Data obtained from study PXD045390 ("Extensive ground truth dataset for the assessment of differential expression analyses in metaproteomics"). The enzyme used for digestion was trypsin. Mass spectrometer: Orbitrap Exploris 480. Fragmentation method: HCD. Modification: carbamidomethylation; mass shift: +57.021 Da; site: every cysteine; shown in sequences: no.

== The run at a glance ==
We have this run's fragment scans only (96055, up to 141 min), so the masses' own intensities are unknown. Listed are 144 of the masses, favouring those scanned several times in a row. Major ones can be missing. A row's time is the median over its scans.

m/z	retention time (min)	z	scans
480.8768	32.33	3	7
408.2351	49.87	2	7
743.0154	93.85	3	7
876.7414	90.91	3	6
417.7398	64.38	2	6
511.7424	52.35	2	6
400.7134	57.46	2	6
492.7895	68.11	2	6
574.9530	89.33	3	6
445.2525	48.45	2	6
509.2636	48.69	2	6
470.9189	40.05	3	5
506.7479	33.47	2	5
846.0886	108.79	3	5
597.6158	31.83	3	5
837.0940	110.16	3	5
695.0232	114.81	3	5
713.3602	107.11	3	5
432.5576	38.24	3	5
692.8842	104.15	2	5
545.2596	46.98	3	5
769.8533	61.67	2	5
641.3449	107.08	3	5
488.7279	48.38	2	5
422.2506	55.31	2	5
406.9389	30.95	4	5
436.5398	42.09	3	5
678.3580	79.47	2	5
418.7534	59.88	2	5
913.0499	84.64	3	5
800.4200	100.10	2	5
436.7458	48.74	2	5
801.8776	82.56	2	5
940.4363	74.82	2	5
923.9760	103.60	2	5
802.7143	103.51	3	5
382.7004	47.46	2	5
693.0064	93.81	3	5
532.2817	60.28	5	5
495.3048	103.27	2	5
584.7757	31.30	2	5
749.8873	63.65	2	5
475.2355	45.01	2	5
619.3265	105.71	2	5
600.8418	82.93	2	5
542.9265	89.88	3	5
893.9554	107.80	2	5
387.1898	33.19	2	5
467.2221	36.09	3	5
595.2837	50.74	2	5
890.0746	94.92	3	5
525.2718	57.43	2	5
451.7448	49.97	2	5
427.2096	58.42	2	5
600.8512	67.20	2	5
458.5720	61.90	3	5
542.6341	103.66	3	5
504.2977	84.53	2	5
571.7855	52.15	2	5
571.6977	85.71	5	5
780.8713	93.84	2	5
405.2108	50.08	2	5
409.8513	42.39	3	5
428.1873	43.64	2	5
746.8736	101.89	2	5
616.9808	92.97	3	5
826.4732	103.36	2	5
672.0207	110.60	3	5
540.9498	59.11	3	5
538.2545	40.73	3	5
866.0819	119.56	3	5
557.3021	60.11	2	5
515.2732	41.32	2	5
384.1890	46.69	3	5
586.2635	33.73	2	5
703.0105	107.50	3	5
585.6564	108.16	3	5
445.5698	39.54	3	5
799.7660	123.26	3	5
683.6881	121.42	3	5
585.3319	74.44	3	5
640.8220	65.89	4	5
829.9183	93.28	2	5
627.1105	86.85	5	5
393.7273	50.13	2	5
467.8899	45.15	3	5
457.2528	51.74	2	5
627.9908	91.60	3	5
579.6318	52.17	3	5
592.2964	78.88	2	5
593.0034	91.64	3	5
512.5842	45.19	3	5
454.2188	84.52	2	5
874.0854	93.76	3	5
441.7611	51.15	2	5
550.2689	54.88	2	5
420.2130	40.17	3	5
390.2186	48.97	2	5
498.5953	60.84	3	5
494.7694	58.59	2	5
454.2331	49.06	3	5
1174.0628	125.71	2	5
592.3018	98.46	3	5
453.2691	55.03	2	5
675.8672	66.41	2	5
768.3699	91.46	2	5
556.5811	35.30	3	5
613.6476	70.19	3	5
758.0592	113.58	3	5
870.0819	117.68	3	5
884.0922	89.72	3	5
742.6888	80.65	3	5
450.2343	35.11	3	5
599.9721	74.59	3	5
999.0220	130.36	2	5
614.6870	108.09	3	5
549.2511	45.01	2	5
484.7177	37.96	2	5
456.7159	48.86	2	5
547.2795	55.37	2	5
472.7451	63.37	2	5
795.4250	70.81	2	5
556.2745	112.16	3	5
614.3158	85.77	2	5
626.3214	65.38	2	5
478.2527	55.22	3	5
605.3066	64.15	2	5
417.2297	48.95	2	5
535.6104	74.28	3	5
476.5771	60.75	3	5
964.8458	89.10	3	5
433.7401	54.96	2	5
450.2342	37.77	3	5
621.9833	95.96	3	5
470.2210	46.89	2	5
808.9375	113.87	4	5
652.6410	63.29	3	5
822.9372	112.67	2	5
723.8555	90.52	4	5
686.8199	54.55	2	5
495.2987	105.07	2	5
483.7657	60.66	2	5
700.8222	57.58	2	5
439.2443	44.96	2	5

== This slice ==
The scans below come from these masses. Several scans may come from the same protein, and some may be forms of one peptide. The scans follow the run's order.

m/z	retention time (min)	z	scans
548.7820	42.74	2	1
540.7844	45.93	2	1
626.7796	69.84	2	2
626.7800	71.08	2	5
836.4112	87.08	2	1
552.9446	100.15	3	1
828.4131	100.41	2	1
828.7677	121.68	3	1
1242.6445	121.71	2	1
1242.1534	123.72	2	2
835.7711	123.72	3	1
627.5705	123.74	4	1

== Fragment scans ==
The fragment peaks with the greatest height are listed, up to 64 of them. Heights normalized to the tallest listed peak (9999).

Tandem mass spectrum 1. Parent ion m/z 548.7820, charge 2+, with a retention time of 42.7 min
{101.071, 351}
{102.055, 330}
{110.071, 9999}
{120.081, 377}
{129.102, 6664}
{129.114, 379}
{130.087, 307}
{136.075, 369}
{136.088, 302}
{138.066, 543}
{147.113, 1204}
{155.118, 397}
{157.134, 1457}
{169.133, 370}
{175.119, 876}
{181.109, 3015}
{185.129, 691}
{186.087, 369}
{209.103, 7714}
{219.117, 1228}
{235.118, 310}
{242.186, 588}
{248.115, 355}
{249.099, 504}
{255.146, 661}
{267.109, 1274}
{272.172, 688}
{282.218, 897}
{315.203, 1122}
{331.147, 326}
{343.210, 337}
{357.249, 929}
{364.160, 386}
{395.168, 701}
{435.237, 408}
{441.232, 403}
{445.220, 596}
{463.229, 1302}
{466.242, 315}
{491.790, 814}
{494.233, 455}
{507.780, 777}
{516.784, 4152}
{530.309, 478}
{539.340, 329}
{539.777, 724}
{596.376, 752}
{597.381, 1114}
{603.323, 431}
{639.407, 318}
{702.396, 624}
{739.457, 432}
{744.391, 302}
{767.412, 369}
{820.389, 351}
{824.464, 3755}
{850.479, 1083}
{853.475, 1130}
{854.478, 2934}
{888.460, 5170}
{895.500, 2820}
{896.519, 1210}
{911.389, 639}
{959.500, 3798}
Best candidate: HAGEVM(+15.99)LAPR
Probability: 99%
Assigned peaks:
110.071	H immonium
209.103	b2
888.460	y8
516.784	parent-CH4SO++
959.500	y9
824.464	y8-CH4SO
181.109	a2
895.500	y9-CH4SO
157.134	internal-LA-CO
175.119	y1
539.777	parent-H2O++
395.168	b4
185.129	internal-LA
272.172	y2
255.146	y2-NH3
702.396	y6
494.233	b5
603.323	y5
129.114	R immonium
248.115	b3-H2O
343.210	y3
102.055	E immonium
466.242	a5

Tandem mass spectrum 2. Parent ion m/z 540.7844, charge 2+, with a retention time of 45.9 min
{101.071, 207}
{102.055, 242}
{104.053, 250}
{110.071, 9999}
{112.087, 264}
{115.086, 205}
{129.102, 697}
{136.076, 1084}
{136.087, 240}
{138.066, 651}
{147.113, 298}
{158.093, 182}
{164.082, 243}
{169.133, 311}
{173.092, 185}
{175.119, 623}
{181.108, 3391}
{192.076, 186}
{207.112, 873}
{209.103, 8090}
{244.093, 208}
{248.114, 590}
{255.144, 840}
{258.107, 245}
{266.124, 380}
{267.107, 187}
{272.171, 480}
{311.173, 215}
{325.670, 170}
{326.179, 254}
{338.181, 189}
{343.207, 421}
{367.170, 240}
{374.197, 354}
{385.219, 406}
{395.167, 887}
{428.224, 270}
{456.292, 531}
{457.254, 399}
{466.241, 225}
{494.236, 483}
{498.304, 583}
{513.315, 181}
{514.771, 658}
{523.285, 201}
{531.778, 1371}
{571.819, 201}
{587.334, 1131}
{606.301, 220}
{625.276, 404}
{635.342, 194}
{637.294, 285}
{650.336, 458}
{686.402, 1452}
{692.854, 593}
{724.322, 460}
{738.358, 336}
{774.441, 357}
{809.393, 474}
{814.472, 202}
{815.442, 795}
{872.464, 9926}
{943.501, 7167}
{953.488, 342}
Against scan 1, the neutral mass is about 16.00 Da lighter. Recurring here: that scan's b2, b4, b5, y1, y2 and y3. Shifted by that mass: that scan's y5 to 587.334, y6 to 686.402, y8 to 872.464, y9 to 943.501.
Best candidate: HAGEVMLAPR
Probability: 99%
Assigned peaks:
110.071	H immonium
872.464	y8
209.103	b2
943.501	y9
181.108	a2
686.402	y6
531.778	parent-H2O++
587.334	y5
395.167	b4
255.144	y2-NH3
815.442	y7
175.119	y1
248.114	b3-H2O
456.292	y4
494.236	b5
272.171	y2
809.393	b8
343.207	y3
625.276	b6
266.124	b3
738.358	b7
428.224	y8-NH3++
112.087	R-NH3 immonium
326.179	y3-NH3
104.053	M immonium
258.107	internal-AGE
102.055	E immonium
367.170	a4
466.241	a5
158.093	y1-NH3

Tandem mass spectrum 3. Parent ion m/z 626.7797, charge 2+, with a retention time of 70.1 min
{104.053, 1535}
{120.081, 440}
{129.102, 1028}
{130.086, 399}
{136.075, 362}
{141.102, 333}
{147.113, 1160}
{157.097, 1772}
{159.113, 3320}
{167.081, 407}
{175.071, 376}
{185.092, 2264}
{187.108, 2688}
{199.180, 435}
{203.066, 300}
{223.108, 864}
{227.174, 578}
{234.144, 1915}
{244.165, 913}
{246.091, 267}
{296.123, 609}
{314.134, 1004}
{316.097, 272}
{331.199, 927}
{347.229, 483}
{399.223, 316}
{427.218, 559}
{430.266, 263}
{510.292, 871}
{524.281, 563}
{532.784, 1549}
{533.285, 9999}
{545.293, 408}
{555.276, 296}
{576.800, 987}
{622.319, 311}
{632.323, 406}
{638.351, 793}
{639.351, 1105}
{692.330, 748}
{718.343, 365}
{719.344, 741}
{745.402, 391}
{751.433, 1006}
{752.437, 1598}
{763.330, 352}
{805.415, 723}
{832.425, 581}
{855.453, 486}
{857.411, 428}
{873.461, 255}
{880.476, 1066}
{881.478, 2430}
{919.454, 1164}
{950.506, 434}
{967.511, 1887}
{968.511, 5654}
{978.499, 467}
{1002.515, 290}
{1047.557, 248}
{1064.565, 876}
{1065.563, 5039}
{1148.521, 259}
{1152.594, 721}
Best candidate: DSMNLM(+15.99)DVSPK
Probability: 90%
Assigned peaks:
104.053	M immonium
919.454	y8
147.113	y1
129.102	y1-H2O
331.199	y3
244.165	y2
692.330	y6
805.415	y7
855.453	y8-CH4SO
545.293	y5
130.086	y1-NH3
175.071	a2
203.066	b2
316.097	b3-H2O
430.266	y4
Another precursor seems to contribute: VSPSEIQYLSK, 2+, precursor 625.83. Ions: b2 187.108, y2 234.144, y3 347.229, y4 510.292, y5 638.351, y6 751.433, y7 880.476, y8 967.511, y9 1064.565

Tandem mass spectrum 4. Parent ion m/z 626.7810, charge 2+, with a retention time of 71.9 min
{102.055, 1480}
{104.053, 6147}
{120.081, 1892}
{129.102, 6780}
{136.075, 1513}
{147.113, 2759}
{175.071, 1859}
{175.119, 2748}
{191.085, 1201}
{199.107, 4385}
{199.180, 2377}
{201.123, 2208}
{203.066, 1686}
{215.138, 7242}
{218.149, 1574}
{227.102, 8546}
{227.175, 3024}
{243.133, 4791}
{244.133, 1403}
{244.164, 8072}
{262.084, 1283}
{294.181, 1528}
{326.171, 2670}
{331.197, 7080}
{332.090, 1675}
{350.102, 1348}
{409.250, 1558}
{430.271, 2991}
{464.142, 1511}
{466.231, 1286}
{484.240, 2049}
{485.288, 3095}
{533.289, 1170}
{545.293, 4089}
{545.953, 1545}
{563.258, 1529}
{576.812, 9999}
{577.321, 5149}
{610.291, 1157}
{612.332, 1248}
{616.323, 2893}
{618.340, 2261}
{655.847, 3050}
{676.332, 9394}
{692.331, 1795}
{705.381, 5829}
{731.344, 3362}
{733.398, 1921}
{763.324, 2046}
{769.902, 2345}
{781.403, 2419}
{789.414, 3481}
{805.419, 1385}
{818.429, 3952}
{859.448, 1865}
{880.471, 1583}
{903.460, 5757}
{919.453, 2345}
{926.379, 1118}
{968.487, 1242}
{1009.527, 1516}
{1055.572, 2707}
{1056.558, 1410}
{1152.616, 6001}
Same precursor as scan 3, but 2 min later. A modification may sit on another residue here, which would move the fragments between the two sites. The peaks in common include that scan's b2, y1, y2, y3, y4 and y5.
Best candidate: DSM(+15.99)NLMDVSPK
Probability: 99%
Assigned peaks:
676.332	y6
244.164	y2
331.197	y3
129.102	y1-H2O
104.053	M immonium
903.460	y8
545.293	y5
789.414	y7
430.271	y4
147.113	y1
175.071	a2
203.066	b2
332.090	b3-H2O
464.142	b4
350.102	b3
Another precursor seems to contribute: IEPEVSAPPVKDMPAAAR, 3+, precursor 626.67. Ions: y1 175.119, b2 243.133, y6 616.323, y7 731.344, y8 859.448, y11 1152.616

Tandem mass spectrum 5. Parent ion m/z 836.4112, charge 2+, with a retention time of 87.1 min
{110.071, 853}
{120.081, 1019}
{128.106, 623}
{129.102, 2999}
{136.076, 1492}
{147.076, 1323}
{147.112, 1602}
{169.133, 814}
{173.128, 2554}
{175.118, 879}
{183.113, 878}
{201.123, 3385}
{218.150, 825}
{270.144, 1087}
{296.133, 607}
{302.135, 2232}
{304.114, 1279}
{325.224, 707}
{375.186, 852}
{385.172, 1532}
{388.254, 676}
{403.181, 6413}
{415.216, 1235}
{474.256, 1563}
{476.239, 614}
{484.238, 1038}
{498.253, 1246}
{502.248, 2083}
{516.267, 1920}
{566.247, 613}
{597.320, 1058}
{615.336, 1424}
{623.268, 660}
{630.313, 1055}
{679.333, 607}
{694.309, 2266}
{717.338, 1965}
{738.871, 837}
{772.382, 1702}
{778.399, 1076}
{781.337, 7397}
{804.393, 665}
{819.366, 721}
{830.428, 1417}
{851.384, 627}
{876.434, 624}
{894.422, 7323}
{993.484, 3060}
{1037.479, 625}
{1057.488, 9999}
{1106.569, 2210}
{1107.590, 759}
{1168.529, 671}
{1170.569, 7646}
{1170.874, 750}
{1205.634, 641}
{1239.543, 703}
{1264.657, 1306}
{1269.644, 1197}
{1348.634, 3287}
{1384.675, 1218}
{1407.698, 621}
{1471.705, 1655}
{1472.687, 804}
Best candidate: VTSDVLYLSAM(+15.99)EEAK
Probability: 99%
Assigned peaks:
1057.488	y9
1170.569	y10
781.337	y7
894.422	y8
403.181	b4
201.123	b2
993.484	y9-CH4SO
129.102	y1-H2O
173.128	a2
694.309	y6
302.135	internal-SDV
1106.569	y10-CH4SO
502.248	b5
717.338	y7-CH4SO
1471.705	y13
147.112	y1
474.256	a5
385.172	b4-H2O
136.076	Y immonium
615.336	b6
830.428	y8-CH4SO
304.114	internal-TSD
415.216	internal-SDVL
1384.675	y12
1269.644	y11
270.144	b3-H2O
778.399	b7
597.320	b6-H2O
484.238	b5-H2O
183.113	b2-H2O
375.186	a4
218.150	y2
623.268	y5
1205.634	y11-CH4SO
1407.698	y13-CH4SO
476.239	y4

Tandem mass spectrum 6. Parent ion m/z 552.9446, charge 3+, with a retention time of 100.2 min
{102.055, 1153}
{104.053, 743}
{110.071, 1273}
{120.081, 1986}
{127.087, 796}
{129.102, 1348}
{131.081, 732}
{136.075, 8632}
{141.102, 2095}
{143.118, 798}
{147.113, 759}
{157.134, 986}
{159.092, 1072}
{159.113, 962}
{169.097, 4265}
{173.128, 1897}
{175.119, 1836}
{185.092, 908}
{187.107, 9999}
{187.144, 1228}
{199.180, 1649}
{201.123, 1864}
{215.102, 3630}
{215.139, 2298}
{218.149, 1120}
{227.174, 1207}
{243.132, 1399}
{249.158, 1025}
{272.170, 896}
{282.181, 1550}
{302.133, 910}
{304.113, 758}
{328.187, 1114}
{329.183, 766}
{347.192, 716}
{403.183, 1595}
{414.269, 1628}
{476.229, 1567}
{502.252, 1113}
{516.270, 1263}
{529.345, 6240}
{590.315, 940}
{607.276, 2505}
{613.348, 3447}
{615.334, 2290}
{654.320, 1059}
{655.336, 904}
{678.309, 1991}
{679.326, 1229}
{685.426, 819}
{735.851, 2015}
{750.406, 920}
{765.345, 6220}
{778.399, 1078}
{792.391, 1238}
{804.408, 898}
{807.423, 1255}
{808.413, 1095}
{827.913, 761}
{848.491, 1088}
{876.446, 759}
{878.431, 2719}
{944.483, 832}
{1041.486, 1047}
Best candidate: VTSDVLYLSAMEEAK at M+1
Probability: 99%
Assigned peaks:
136.075	Y immonium
765.345	y7
878.431	y8
607.276	y5
615.334	b6
678.309	y6
173.128	a2
201.123	b2
403.183	b4
476.229	y4
129.102	y1-H2O
102.055	E immonium
218.149	y2
328.187	internal-DVL
502.252	b5
778.399	b7
1041.486	y9
750.406	a7
302.133	internal-SDV
329.183	y3-H2O
147.113	y1
304.113	internal-TSD
104.053	M immonium
347.192	y3

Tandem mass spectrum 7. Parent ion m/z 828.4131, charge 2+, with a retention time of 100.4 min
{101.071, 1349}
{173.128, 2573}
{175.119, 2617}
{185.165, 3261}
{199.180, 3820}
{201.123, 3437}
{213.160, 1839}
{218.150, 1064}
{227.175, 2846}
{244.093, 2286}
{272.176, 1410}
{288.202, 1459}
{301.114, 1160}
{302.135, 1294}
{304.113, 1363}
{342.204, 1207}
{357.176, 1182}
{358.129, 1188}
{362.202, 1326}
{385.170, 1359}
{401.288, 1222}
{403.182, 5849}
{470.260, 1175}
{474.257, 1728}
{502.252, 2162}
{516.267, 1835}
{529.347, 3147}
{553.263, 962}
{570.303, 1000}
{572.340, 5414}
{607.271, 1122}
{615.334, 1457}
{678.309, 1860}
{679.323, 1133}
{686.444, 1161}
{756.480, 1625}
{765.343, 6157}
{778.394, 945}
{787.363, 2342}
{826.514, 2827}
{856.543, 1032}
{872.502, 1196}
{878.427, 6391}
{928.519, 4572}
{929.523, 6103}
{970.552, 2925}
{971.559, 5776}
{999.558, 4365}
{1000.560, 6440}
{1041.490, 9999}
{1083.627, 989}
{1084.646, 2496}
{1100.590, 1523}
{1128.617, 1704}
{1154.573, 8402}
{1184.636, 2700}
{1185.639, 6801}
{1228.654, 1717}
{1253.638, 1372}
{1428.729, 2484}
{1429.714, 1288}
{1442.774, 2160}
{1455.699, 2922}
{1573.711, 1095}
Relative to scan 5, the neutral mass is about 16.00 Da lighter. Recurring here: scan 5's b2, b4, b5, b6, b7 and y2. Shifted by that mass: that scan's y5 to 607.271, y6 to 678.309, y7 to 765.343, y8 to 878.427, y9 to 1041.490.
Best candidate: VTSDVLYLSAMEEAK
Probability: 99%
Assigned peaks:
1041.490	y9
1154.573	y10
878.427	y8
765.343	y7
403.182	b4
201.123	b2
1455.699	y13
173.128	a2
502.252	b5
678.309	y6
474.257	a5
615.334	b6
1253.638	y11
304.113	internal-TSD
385.170	b4-H2O
302.135	internal-SDV
607.271	y5
218.150	y2
778.394	b7

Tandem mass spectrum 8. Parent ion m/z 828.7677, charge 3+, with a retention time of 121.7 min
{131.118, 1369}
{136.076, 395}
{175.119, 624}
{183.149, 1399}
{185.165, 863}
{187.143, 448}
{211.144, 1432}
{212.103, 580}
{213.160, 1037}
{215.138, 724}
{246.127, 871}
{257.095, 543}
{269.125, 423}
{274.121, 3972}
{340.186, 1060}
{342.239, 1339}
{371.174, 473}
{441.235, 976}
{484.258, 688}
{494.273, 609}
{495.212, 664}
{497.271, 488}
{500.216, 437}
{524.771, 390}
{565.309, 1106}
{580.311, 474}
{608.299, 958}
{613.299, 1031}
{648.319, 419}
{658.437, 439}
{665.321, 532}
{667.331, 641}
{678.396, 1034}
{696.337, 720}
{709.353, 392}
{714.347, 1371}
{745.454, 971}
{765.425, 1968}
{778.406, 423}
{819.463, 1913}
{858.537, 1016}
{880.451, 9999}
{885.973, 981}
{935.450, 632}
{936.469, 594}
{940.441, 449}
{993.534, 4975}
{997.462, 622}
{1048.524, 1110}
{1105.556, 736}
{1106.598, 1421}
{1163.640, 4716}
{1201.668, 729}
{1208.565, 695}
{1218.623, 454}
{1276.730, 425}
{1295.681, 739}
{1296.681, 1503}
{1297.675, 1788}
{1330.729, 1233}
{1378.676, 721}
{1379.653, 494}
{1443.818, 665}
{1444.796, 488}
Best candidate: ICPIETPEGPNIGLIN(+0.98)SLATFAR
Probability: 99%
Assigned peaks:
880.451	y8
993.534	y9
1163.640	y11
274.121	b2
765.425	y7
211.144	internal-PI
183.149	internal-PI-CO
714.347	b6
565.309	y5
340.186	internal-PIE
678.396	y6
613.299	b5
885.973	y17++
441.235	internal-PIET
608.299	internal-PEGPNI
246.127	a2
1378.676	b13
696.337	b6-H2O
1208.565	b11
484.258	b4
667.331	internal-PIETPE
175.119	y1
997.462	b9
494.273	y4
212.103	internal-PN
497.271	y9++
371.174	b3
940.441	b8
500.216	internal-CPIE
1276.730	y12
269.125	internal-GPN

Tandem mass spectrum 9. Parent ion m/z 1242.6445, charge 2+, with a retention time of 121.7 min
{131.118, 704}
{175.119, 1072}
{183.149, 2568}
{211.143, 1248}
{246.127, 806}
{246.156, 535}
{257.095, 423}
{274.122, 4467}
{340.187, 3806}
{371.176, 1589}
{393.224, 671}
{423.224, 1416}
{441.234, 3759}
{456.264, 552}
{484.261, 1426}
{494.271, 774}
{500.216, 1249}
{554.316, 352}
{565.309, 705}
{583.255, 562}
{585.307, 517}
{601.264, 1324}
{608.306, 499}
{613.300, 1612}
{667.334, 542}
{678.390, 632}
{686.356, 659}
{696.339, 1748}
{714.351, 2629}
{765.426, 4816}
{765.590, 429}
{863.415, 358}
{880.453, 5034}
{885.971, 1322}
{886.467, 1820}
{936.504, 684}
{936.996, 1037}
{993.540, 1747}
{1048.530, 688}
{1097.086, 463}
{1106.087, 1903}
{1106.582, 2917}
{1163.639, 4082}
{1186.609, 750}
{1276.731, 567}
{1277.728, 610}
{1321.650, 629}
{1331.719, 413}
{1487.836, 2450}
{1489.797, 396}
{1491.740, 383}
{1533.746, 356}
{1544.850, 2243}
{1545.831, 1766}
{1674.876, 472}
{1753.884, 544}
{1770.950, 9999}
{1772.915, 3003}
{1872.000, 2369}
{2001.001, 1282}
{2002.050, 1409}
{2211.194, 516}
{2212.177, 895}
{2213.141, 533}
The same neutral mass as scan 8, in a different charge state and at about the same time. Shared peaks include scan 8's y5, y6, y7, y8, y9, y11, y12 and y17++.
Best candidate: ICPIETPEGPNIGLIN(+0.98)SLATFAR
Probability: 99%
Assigned peaks:
1770.950	y17
880.453	y8
765.426	y7
274.122	b2
1163.639	y11
340.187	internal-PIE
441.234	internal-PIET
1106.582	y21++ isotope
714.351	b6
183.149	internal-PI-CO
1487.836	y14
1872.000	y18
1544.850	y15
1106.087	y21++
886.467	y17++ isotope
696.339	b6-H2O
993.540	y9
613.300	b5
371.176	b3
484.261	b4
885.971	y17++
2001.001	y19
500.216	internal-CPIE
211.143	internal-PI
175.119	y1
246.127	a2
494.271	y4
565.309	y5
936.504	y18++
393.224	y3
686.356	a6
678.390	y6
1321.650	b12
1277.728	y12 isotope
1276.731	y12
456.264	a4
1753.884	y17-NH3
667.334	internal-PIETPE
246.156	y2
585.307	a5
2211.194	y21
608.306	internal-PEGPNI
1097.086	y21-H2O++
1491.740	b14
863.415	y8-NH3

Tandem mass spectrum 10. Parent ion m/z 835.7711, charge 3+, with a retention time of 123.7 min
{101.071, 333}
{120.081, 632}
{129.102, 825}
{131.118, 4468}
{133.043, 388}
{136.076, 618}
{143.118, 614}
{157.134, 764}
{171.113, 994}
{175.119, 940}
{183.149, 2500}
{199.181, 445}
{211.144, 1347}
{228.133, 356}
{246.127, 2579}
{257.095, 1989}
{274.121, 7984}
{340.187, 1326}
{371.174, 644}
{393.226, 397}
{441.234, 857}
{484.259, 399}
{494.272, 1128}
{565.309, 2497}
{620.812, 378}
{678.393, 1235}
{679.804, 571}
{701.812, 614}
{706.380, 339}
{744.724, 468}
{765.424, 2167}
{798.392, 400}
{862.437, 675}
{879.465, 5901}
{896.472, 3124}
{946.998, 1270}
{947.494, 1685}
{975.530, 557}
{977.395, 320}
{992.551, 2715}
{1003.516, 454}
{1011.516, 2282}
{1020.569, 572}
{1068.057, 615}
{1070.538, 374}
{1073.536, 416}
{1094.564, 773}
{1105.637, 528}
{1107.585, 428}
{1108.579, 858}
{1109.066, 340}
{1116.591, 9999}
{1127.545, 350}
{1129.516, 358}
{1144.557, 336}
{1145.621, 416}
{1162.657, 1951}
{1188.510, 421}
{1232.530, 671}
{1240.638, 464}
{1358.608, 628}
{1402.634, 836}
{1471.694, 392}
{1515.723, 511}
Against scan 8, the neutral mass is about 21.01 Da heavier. Shared peaks include scan 8's b2, b3, b4, y1, y4, y5, y6 and y7. Shifted by that mass, divided by the ion's charge: scan 8's y17++ to 896.472.
Best candidate: ICPIETPEGPNIGLINSLATFAR and a sodium ion in place of a proton (+21.982 Da), position not fixed by the fragments
Probability: 90%
Assigned peaks:
1116.591	y21++
274.121	b2
879.465	y8
896.472	y17++
992.551	y9
246.127	a2
183.149	internal-PI-CO
565.309	y5
1011.516	y19++
765.424	y7
1162.657	y11
947.494	y18++ isotope
211.144	internal-PI
340.187	internal-PIE
946.998	y18++
678.393	y6
494.272	y4
171.113	internal-IG
175.119	y1
441.234	internal-PIET
862.437	y8-NH3
371.174	b3
120.081	F immonium
1068.057	y20++
143.118	internal-IG-CO
975.530	y9-NH3
1105.637	y10
744.724	y21+++
1107.585	y21-H2O++
1145.621	y11-NH3
484.259	b4
393.226	y3
133.043	C(cam) immonium
228.133	internal-NI

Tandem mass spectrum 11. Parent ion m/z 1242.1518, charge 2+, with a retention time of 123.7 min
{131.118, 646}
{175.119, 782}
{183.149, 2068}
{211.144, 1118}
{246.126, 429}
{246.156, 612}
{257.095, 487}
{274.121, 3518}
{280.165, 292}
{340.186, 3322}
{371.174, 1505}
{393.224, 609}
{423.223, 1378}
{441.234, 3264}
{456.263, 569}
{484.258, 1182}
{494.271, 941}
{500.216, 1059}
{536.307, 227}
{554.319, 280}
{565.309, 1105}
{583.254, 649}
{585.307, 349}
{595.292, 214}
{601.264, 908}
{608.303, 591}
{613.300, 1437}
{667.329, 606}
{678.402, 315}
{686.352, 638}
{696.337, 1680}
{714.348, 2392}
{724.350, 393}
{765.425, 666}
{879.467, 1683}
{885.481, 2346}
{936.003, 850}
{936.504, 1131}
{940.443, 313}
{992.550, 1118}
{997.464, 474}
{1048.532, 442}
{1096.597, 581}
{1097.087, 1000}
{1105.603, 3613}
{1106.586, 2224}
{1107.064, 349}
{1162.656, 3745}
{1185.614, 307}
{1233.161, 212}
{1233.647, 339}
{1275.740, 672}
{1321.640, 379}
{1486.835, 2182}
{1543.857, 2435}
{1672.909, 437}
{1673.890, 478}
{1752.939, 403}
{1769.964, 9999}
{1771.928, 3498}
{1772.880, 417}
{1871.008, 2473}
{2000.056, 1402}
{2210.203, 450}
Relative to scan 9, the neutral mass is about 0.99 Da lighter. Shared peaks include scan 9's b6, b12, y1, y2, y3, y4, y5 and y7. Shifted by that mass: that scan's y8 to 879.467, y9 to 992.550, y11 to 1162.656, y12 to 1275.740, y14 to 1486.835.
Best candidate: ICPIETPEGPNIGLINSLATFAR
Probability: 99%
Assigned peaks:
1769.964	y17
1162.656	y11
1105.603	y21++
274.121	b2
340.186	internal-PIE
441.234	internal-PIET
1871.008	y18
1543.857	y15
714.348	b6
885.481	y17++
1486.835	y14
183.149	internal-PI-CO
879.467	y8
696.337	b6-H2O
371.174	b3
613.300	b5
2000.056	y19
484.258	b4
936.504	y18++ isotope
211.144	internal-PI
992.550	y9
565.309	y5
500.216	internal-CPIE
1097.087	y21-NH3++
494.271	y4
936.003	y18++
175.119	y1
1275.740	y12
765.425	y7
686.352	a6
246.156	y2
393.224	y3
667.329	internal-PIETPE
608.303	internal-PEGPNI
1096.597	y21-H2O++
456.263	a4
997.464	b9
1672.909	y16
246.126	a2
1752.939	y17-NH3
1321.640	b12
585.307	a5
1233.647	parent-NH3++
940.443	b8
1185.614	y22++
595.292	b5-H2O

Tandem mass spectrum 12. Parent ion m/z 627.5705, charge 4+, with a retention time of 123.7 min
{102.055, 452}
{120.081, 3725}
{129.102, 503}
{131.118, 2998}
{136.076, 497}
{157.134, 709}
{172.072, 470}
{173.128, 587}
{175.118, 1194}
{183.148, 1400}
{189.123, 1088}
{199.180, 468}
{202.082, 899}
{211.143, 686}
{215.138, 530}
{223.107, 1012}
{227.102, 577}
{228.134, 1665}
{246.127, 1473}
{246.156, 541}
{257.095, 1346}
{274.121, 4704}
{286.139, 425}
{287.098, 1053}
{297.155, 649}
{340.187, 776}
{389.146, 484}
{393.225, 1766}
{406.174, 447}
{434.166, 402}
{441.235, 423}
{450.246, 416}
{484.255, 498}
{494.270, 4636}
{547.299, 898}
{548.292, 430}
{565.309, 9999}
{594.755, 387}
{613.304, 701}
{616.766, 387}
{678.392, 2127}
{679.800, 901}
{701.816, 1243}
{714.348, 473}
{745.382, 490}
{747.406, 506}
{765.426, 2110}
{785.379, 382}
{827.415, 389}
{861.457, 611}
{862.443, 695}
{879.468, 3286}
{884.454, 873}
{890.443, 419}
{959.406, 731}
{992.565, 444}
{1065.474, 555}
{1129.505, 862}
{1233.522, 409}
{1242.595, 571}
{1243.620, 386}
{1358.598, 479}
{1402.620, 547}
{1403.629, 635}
Relative to scan 11, the neutral mass is about 23.96 Da heavier. Recurring here: that scan's b6, y1, y2, y3, y4, y5, y7 and y8.
Best candidate: ICPIETPEGPNIGLINSLATFAR and an aluminium ion in place of three protons (+23.958 Da), position not fixed by the fragments
Probability: 90%
Assigned peaks:
565.309	y5
274.121	b2
494.270	y4
120.081	F immonium
879.468	y8
678.392	y6
765.426	y7
393.225	y3
228.134	internal-NI
246.127	a2
183.148	internal-PI-CO
175.118	y1
202.082	internal-NS
547.299	y5-H2O
340.187	internal-PIE
613.304	b5
862.443	y8-NH3
211.143	internal-PI
1403.629	b13 isotope
861.457	y8-H2O
1402.620	b13
246.156	y2
747.406	y7-H2O
484.255	b4
714.348	b6
102.055	E immonium
441.235	internal-PIET

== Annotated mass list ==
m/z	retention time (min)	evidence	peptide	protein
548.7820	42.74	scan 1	HAGEVM(+15.99)LAPR	rpoB
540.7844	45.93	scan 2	HAGEVMLAPR	rpoB
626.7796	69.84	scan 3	DSMNLM(+15.99)DVSPK	rpoB
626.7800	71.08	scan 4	DSM(+15.99)NLMDVSPK	rpoB
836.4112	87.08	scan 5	VTSDVLYLSAM(+15.99)EEAK	rpoB
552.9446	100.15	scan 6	VTSDVLYLSAMEEAK at M+1	rpoB
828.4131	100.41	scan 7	VTSDVLYLSAMEEAK	rpoB
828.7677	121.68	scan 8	ICPIETPEGPNIGLIN(+0.98)SLATFAR	rpoB
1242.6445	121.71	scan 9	ICPIETPEGPNIGLIN(+0.98)SLATFAR	rpoB
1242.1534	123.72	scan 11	ICPIETPEGPNIGLINSLATFAR	rpoB
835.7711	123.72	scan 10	ICPIETPEGPNIGLINSLATFAR and a sodium ion in place of a proton (+21.982 Da), position not fixed by the fragments	rpoB
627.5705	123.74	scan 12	ICPIETPEGPNIGLINSLATFAR + an aluminium ion in place of three protons (+23.958 Da) (site open)	rpoB

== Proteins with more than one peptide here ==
- Scans 1, 2, 3, 4, 5, 6, 7, 8, 9, 10, 11 and 12: 4 peptides of DNA-directed RNA polymerase subunit beta (rpoB, Q1MIE9, Rhizobium johnstonii). These scans cover residues 568-590, 609-623 and 648-668 of its 1379 residues.